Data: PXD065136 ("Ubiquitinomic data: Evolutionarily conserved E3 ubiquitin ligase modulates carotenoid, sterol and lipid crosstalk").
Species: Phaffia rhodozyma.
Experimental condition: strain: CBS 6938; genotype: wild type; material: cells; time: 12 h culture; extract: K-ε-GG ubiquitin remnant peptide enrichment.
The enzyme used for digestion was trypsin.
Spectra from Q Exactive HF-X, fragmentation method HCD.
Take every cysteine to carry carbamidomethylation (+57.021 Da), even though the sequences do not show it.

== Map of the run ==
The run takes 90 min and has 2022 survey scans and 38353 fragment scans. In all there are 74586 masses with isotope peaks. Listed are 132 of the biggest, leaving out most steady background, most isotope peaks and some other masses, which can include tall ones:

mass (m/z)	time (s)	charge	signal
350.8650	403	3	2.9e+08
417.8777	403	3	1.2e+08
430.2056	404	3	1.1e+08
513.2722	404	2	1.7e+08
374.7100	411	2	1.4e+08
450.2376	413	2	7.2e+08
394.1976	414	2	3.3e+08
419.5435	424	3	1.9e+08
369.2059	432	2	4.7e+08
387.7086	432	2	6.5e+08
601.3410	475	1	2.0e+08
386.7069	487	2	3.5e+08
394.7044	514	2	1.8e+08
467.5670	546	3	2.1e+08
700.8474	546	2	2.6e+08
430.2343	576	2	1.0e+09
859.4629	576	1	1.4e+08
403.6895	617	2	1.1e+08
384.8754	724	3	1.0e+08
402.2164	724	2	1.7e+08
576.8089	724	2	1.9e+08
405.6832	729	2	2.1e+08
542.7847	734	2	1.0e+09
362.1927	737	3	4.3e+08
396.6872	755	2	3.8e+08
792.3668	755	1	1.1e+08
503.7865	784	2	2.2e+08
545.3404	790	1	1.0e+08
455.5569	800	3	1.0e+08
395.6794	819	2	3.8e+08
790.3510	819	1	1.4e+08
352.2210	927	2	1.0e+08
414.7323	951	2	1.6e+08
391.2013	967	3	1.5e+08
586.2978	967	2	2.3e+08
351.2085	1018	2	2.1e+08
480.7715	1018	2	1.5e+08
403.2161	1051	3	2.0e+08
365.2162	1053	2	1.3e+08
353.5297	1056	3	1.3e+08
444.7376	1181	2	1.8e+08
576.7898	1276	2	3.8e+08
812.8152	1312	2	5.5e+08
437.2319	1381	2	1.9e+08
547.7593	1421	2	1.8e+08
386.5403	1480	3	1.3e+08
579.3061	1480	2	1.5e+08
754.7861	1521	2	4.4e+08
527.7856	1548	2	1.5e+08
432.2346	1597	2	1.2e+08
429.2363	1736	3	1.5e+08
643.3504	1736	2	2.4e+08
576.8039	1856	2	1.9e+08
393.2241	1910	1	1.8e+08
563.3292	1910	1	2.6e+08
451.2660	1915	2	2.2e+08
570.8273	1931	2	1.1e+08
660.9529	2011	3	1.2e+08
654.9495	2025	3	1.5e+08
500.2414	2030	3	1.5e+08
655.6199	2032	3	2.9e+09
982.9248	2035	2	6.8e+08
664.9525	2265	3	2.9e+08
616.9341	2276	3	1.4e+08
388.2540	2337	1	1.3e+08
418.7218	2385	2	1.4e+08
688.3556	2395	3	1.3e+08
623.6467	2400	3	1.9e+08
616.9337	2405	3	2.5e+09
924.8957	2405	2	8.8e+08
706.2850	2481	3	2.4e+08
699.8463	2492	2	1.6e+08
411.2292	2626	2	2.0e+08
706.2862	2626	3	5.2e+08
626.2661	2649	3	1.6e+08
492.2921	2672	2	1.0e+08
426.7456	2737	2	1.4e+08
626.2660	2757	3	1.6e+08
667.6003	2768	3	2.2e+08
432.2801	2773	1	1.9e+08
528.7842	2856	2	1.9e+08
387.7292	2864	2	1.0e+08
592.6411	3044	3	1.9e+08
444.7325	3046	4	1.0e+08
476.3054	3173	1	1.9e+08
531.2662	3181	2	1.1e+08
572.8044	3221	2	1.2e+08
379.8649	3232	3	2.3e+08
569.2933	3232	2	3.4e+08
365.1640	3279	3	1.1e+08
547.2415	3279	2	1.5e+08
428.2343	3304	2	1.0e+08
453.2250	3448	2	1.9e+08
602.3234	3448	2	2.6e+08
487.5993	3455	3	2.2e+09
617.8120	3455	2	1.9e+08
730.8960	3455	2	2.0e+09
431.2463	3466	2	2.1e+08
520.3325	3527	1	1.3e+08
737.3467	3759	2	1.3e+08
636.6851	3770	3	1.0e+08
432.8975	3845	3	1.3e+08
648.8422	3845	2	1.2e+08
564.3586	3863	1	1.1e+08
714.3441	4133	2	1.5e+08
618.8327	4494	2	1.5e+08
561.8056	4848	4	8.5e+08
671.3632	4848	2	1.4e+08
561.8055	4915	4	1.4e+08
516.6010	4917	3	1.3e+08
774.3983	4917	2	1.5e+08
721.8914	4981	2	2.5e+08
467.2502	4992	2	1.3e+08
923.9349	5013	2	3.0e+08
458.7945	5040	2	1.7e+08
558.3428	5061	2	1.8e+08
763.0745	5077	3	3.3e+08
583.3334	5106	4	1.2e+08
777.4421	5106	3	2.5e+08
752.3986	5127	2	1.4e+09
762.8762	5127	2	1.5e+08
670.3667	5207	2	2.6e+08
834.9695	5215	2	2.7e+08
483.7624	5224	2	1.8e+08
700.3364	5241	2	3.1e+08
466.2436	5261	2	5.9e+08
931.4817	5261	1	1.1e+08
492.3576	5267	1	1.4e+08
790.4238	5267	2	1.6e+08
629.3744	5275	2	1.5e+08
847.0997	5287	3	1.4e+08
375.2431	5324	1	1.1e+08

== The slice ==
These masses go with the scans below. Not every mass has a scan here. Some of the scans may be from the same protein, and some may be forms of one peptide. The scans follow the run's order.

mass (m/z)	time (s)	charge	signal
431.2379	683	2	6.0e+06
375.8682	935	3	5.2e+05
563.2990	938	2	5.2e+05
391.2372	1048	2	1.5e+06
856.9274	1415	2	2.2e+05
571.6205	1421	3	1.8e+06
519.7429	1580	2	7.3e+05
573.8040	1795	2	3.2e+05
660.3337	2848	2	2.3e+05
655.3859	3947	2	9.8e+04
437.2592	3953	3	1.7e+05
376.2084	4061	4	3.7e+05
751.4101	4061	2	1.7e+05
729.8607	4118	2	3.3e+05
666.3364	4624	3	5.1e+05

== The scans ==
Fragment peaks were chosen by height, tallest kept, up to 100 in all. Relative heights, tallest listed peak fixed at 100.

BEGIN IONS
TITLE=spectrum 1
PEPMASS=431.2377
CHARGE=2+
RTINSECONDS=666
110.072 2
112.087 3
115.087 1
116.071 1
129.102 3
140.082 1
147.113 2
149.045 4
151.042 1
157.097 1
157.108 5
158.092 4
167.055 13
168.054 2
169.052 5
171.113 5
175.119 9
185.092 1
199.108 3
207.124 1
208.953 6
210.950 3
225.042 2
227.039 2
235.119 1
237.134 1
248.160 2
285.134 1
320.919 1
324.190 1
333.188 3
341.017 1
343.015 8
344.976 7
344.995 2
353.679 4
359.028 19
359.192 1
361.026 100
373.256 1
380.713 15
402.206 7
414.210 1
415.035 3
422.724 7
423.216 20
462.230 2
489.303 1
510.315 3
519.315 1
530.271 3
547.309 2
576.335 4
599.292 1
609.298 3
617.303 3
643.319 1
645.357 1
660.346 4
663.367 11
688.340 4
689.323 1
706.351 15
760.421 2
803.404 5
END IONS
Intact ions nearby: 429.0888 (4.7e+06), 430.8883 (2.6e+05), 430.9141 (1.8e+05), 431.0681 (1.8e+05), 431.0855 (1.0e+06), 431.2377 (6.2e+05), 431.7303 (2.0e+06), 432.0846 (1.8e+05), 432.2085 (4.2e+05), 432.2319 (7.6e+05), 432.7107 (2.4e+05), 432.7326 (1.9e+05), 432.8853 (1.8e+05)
Putative peptide: TPSSLQTK (prob. 99%)
What each peak is:
129.102 → y1-H2O
147.113 → y1
171.113 → a2
199.108 → b2
248.160 → y2
359.192 → y3-NH3
380.713 → y7++
422.724 → precursor-NH3++
489.303 → y4
576.335 → y5
645.357 → y6-H2O
663.367 → y6
760.421 → y7
Likely interfering peptide: RPFESAR, charge 2, m/z 431.73; its peaks: y1 175.119, y3 333.188, y4 462.230, b4 530.271, y5 609.298, b5 617.303, b6 688.340, y6 706.351

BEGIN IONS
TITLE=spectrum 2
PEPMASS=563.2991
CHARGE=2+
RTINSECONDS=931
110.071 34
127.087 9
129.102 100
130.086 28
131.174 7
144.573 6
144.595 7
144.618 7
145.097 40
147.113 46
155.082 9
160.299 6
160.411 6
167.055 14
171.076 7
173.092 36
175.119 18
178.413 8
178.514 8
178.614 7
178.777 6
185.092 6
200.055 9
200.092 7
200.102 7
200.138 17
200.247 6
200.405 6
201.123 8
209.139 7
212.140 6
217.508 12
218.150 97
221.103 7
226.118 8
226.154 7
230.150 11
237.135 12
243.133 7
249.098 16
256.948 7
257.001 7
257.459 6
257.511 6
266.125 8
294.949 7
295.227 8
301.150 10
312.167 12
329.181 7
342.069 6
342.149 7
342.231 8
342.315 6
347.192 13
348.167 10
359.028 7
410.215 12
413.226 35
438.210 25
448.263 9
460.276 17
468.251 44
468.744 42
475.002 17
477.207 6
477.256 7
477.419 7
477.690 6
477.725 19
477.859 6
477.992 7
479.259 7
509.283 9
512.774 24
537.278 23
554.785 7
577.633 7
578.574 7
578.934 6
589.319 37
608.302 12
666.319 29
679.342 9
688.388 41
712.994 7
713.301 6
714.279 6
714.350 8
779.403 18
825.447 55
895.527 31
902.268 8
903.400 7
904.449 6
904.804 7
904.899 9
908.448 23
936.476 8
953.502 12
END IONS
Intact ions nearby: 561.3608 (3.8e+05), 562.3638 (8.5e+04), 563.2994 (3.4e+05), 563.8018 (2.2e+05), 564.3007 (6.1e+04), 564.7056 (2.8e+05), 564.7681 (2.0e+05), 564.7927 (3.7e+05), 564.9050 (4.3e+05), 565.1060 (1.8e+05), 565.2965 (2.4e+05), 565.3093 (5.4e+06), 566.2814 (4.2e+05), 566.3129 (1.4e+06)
Putative peptide: TAQHVEIEAK (prob. 99%)
What each peak is:
110.071 → imm. H
129.102 → y1-H2O
130.086 → y1-NH3
145.097 → a2
147.113 → y1
155.082 → b2-H2O
173.092 → b2
200.102 → internal AQ
200.138 → y2-H2O
201.123 → y2-NH3
209.139 → internal HV-CO
218.150 → y2
237.135 → internal HV
243.133 → internal EI
266.125 → internal QH
301.150 → b3
329.181 → y3-H2O
347.192 → y3
410.215 → a4
413.226 → y7++
438.210 → b4
460.276 → y4
468.251 → y8-H2O++
468.744 → y8-NH3++
477.256 → y8++
479.259 → internal HVEI
509.283 → a5
512.774 → y9++
537.278 → b5
554.785 → precursor-NH3++
589.319 → y5
666.319 → b6
688.388 → y6
779.403 → b7
825.447 → y7
908.448 → b8
936.476 → y8-NH3
953.502 → y8

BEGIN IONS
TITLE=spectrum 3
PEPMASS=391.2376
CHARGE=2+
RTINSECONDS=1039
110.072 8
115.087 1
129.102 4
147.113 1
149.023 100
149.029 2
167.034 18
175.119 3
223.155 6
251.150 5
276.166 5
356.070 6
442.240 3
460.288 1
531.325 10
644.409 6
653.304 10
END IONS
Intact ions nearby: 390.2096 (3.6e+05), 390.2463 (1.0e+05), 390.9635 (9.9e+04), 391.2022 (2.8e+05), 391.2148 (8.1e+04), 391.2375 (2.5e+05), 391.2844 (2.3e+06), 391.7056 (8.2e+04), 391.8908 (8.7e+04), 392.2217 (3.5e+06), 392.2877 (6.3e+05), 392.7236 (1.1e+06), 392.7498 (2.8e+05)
Putative peptide: HLALATR (prob. 99%)
What each peak is:
110.072 → imm. H
175.119 → y1
223.155 → a2
251.150 → b2
276.166 → y2
460.288 → y4
531.325 → y5
644.409 → y6

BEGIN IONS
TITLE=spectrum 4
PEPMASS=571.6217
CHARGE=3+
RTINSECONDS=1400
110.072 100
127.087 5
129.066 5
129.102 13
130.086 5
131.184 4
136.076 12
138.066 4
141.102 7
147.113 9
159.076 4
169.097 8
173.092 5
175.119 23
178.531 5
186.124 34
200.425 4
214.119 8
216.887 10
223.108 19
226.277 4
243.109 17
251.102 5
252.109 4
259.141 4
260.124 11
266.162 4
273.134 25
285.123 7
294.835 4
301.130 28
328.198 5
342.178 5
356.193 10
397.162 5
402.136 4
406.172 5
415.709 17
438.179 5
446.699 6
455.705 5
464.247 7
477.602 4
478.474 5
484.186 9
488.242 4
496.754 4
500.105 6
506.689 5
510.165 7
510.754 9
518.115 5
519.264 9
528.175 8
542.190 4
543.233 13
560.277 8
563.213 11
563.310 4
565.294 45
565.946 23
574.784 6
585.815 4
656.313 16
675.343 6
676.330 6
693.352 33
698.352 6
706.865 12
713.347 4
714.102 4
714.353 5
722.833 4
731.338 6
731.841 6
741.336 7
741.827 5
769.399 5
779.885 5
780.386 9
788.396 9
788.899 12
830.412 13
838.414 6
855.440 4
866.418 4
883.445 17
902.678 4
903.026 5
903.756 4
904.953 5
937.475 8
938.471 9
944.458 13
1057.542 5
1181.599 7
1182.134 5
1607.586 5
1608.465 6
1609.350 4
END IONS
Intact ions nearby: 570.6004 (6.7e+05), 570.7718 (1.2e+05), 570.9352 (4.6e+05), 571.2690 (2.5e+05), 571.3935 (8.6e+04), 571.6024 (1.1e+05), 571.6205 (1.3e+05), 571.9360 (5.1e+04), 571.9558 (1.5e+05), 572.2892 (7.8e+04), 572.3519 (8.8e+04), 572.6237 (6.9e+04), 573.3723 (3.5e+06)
Putative peptide: HYNQLLNHQTSTTR (prob. 99%)
What each peak is:
110.072 → imm. H
136.076 → imm. Y
175.119 → y1
243.109 → internal NQ
252.109 → internal NH
259.141 → y2-NH3
273.134 → a2
301.130 → b2
356.193 → internal NQL
397.162 → b3-H2O
406.172 → internal YNQ
415.709 → y7++
464.247 → y4
510.754 → b8++
543.233 → b4
565.294 → y5
565.946 → precursor-NH3+++
574.784 → b9++
585.815 → y10++
656.313 → b5
675.343 → y6-H2O
676.330 → y6-NH3
693.352 → y6
698.352 → y12-NH3++
706.865 → y12++
769.399 → b6
779.885 → y13-NH3++
788.396 → y13++
788.899 → y13++ iso1
830.412 → y7
866.418 → b7-NH3
883.445 → b7
944.458 → y8
1057.542 → y9

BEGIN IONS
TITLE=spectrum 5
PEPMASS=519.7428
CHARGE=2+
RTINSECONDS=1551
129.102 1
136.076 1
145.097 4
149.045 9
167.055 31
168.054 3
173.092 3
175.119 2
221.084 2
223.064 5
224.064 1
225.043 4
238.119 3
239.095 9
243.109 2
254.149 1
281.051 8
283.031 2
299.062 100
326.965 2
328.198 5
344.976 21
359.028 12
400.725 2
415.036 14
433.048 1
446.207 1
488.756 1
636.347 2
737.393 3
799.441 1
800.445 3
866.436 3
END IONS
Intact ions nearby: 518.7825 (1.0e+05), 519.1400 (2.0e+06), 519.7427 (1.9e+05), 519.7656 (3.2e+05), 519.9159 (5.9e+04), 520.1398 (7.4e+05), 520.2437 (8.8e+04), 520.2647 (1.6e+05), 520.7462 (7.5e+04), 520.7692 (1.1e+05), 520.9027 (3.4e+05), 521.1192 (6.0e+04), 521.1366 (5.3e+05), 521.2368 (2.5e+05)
Putative peptide: no confident match

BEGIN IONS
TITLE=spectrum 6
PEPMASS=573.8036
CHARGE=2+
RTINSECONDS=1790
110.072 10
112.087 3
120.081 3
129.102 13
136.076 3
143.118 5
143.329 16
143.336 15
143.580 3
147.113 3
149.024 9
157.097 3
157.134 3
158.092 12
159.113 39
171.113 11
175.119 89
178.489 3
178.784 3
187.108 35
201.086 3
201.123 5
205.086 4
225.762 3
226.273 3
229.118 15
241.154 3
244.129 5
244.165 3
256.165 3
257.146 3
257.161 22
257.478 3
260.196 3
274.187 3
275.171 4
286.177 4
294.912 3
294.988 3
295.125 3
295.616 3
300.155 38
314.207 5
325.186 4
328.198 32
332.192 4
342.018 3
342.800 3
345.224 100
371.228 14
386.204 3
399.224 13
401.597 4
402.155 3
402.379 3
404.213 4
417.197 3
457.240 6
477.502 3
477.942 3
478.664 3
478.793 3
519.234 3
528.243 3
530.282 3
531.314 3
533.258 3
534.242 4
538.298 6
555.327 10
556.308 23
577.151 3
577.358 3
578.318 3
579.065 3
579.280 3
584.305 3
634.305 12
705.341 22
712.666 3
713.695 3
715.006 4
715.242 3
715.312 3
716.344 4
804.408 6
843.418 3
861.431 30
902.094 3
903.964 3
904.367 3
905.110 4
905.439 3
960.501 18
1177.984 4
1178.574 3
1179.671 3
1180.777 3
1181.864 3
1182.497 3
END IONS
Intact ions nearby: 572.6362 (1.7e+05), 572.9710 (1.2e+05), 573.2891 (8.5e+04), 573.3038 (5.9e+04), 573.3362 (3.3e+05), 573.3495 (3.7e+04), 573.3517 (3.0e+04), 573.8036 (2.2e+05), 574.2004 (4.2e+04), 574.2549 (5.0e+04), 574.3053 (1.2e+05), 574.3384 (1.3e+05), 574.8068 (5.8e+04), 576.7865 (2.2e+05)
Putative peptide: not identified

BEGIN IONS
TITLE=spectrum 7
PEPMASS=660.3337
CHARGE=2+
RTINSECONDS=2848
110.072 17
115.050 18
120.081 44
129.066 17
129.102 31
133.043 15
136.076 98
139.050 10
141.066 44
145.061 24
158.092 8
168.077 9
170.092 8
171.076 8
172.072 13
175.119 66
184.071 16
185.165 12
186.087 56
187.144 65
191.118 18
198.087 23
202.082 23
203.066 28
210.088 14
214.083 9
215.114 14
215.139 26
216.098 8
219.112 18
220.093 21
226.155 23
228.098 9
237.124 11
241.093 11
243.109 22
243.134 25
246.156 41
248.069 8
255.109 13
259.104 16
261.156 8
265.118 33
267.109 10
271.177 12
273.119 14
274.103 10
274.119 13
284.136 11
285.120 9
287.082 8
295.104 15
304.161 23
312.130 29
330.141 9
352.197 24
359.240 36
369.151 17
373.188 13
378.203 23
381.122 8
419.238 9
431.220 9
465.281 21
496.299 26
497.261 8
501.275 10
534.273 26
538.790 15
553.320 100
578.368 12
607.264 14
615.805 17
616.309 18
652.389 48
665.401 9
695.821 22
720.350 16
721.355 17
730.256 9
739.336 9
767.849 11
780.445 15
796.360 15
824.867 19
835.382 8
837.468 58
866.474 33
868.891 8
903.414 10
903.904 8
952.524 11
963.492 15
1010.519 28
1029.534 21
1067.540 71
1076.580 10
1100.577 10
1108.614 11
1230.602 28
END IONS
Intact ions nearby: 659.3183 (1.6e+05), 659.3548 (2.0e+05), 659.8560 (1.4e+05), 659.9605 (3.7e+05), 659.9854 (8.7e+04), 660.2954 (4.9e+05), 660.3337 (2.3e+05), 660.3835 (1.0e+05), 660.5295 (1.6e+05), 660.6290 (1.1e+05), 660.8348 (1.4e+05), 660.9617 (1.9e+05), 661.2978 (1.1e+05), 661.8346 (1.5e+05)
Putative peptide: none found

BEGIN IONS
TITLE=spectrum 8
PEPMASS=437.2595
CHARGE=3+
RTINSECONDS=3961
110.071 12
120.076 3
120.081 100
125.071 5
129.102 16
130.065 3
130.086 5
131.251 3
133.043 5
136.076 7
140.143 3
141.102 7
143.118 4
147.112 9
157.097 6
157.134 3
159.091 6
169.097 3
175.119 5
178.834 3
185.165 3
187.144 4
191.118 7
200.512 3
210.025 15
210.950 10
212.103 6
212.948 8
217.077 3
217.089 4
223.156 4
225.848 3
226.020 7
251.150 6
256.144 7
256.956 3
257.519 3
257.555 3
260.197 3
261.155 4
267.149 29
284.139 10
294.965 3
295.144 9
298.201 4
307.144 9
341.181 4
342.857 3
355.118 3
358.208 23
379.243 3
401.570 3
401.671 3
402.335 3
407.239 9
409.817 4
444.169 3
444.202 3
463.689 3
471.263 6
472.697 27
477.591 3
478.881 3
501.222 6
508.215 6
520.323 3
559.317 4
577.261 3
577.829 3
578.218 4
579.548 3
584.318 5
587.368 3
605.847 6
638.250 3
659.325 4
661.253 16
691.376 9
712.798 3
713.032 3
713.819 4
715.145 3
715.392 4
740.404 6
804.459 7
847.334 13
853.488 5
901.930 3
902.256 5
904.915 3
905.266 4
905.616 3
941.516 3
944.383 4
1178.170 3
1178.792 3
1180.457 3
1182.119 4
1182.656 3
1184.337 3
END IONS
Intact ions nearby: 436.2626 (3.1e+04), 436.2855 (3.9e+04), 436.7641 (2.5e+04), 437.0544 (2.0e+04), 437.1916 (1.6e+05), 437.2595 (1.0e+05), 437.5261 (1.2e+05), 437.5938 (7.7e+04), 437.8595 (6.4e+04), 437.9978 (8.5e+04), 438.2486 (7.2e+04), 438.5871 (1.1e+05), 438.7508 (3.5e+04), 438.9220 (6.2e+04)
Putative peptide: VGVIHIGYIPNK (prob. 99%)
What each peak is:
110.071 → imm. H
129.102 → a2
130.086 → y1-NH3
136.076 → imm. Y
147.112 → y1
157.097 → b2
261.155 → y2
341.181 → y3-NH3
358.208 → y3
471.263 → y8++
605.847 → y11++
691.376 → y6
804.459 → y7
941.516 → y8

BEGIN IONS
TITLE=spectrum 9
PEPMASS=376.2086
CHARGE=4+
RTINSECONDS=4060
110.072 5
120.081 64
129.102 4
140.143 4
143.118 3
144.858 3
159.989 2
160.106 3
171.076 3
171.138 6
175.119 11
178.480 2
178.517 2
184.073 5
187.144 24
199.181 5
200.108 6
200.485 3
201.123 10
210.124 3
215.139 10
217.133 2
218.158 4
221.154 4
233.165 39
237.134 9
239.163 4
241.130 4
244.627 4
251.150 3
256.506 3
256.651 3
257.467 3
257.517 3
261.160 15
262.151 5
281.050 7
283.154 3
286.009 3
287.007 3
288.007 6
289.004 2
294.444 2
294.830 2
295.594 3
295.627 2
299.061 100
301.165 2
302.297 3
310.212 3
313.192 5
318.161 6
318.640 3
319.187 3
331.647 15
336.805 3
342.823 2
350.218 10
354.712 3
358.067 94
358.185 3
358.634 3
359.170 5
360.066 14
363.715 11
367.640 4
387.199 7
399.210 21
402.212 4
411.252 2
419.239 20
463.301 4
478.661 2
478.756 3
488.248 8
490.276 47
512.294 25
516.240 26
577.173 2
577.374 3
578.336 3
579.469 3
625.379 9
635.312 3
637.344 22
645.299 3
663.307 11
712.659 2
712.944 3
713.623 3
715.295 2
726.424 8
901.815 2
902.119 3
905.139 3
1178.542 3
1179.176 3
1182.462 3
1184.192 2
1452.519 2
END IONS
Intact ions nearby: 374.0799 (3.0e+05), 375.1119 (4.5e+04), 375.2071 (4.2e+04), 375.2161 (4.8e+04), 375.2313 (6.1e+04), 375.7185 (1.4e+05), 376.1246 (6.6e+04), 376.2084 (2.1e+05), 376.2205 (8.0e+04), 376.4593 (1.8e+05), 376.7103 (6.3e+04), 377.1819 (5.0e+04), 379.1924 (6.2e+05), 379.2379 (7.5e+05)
Putative peptide: TREEFLTLIHSR (prob. 99%)
What each peak is:
110.072 → imm. H
120.081 → imm. F
175.119 → y1
200.108 → y3++
241.130 → b2-NH3
256.651 → y4++
262.151 → y2
313.192 → y5++
354.712 → y6-H2O++
363.715 → y6++
387.199 → b3
399.210 → y3
411.252 → y7-H2O++
488.248 → a4
512.294 → y4
516.240 → b4
625.379 → y5
635.312 → a5
645.299 → b5-H2O
663.307 → b5
726.424 → y6

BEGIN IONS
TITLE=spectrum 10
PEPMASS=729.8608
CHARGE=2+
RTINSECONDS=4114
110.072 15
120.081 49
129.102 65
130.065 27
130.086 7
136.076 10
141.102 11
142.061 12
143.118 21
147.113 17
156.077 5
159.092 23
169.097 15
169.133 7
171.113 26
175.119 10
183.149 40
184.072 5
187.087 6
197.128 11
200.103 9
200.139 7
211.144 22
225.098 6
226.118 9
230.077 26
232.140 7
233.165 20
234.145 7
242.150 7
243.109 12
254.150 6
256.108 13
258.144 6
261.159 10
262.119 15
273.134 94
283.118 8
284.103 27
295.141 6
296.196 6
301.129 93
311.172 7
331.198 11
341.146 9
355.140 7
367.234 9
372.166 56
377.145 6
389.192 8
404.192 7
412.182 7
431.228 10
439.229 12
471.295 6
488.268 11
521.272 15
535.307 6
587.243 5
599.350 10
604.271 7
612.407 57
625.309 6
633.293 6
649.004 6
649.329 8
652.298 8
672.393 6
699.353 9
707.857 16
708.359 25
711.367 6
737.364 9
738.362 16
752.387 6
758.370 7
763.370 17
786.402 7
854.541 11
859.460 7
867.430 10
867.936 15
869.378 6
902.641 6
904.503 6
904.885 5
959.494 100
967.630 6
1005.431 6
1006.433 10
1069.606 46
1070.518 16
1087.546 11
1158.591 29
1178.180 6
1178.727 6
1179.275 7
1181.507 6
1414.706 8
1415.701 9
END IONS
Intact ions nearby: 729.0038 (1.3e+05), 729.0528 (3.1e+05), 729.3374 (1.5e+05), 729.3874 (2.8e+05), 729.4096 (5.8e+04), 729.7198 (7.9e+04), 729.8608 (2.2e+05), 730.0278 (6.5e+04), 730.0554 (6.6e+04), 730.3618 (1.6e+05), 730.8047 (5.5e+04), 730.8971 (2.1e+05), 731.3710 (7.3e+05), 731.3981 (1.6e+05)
Putative peptide: NWAQPVNQWTSK (prob. 99%)
What each peak is:
129.102 → y1-H2O
130.086 → y1-NH3
147.113 → y1
159.092 → imm. W
234.145 → y2
273.134 → a2
283.118 → b2-H2O
284.103 → b2-NH3
301.129 → b2
311.172 → internal PVN
355.140 → b3-NH3
372.166 → b3
439.229 → internal QPVN
521.272 → y4
625.309 → internal PVNQW
649.329 → y5
763.370 → y6
959.494 → y8
1070.518 → y9-NH3
1087.546 → y9
1158.591 → y10

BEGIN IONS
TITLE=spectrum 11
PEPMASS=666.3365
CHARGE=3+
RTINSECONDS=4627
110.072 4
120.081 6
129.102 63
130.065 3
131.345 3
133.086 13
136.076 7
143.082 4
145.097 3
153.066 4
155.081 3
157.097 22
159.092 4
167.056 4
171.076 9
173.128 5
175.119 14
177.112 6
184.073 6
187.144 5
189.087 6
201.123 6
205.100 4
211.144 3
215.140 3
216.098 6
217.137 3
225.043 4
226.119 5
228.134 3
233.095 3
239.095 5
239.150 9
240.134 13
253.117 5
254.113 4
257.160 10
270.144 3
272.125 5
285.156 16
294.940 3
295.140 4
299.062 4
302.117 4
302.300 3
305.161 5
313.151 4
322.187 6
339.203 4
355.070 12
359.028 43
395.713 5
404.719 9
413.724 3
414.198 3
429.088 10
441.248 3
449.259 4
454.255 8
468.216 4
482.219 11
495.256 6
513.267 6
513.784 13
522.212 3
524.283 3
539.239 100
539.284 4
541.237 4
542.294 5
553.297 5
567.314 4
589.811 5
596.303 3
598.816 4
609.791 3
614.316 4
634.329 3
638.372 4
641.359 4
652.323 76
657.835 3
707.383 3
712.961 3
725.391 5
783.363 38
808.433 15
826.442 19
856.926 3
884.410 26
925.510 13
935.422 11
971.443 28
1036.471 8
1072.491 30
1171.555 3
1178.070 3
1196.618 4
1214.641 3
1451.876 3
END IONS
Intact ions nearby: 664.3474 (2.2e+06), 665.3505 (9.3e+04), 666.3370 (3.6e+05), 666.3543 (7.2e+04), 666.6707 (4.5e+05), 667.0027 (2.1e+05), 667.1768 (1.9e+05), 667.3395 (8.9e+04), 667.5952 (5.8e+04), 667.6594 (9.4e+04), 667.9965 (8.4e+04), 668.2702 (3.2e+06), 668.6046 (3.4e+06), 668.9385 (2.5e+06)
Putative peptide: GVQKPGASTVTSTMLGCFR (prob. 99%)
What each peak is:
120.081 → imm. F
129.102 → a2
155.081 → internal PG
157.097 → b2
171.076 → internal ST-H2O
173.128 → internal TV-CO
175.119 → y1
189.087 → internal ST
201.123 → internal TV
205.100 → internal TM-CO
216.098 → internal GAS
226.119 → internal PGA
228.134 → internal VQ
233.095 → internal TM
257.160 → a3
285.156 → b3
305.161 → y2-NH3
313.151 → internal PGAS
322.187 → y2
404.719 → b9-H2O++
413.724 → b9++
414.198 → internal PGAST
454.255 → b10-H2O++
482.219 → y3
513.267 → internal PGASTV
513.784 → b11++
522.212 → y4-NH3
539.239 → y4
598.816 → b13-H2O++
652.323 → y5
707.383 → b8-H2O
725.391 → b8
783.363 → y6
808.433 → b9-H2O
826.442 → b9
856.926 → y16++
884.410 → y7
925.510 → b10
971.443 → y8
1072.491 → y9
1171.555 → y10
1196.618 → b13-H2O
1214.641 → b13

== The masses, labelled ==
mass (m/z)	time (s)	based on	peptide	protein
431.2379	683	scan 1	TPSSLQTK	U three protein 7 (A0A0F7SUC7)
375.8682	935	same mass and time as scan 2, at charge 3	TAQHVEIEAK	mRNA-capping enzyme subunit beta (A0A0F7SGJ7)
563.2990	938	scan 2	TAQHVEIEAK	mRNA-capping enzyme subunit beta (A0A0F7SGJ7)
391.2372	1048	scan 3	HLALATR	U three protein 7 (A0A0F7SUC7)
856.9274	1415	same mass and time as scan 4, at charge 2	HYNQLLNHQTSTTR	mRNA-capping enzyme subunit beta (A0A0F7SGJ7)
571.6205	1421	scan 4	HYNQLLNHQTSTTR	mRNA-capping enzyme subunit beta (A0A0F7SGJ7)
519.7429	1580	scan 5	unknown	-
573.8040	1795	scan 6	unknown	-
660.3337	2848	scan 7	unknown	-
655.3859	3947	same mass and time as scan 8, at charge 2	VGVIHIGYIPNK	GTP cyclohydrolase 1 (A0A0F7SKT5)
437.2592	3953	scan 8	VGVIHIGYIPNK	GTP cyclohydrolase 1 (A0A0F7SKT5)
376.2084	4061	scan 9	TREEFLTLIHSR	GTP cyclohydrolase 1 (A0A0F7SKT5)
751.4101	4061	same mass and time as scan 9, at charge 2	TREEFLTLIHSR	GTP cyclohydrolase 1 (A0A0F7SKT5)
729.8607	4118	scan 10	NWAQPVNQWTSK	U three protein 7 (A0A0F7SUC7)
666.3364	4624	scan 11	GVQKPGASTVTSTMLGCFR	GTP cyclohydrolase 1 (A0A0F7SKT5)

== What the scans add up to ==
- Scans 1, 3 and 10: 3 peptides of U three protein 7 (A0A0F7SUC7, Phaffia rhodozyma). These scans cover residues 66-73, 171-177 and 356-367 of its 632 residues.
- Scans 2 and 4: 2 peptides of mRNA-capping enzyme subunit beta (A0A0F7SGJ7, Phaffia rhodozyma). These scans cover residues 119-128 and 179-192 of its 350 residues.
- Scans 8, 9 and 11: 3 peptides of GTP cyclohydrolase 1 (A0A0F7SKT5, Phaffia rhodozyma). These scans cover residues 266-277, 334-352 and 357-368 of its 370 residues.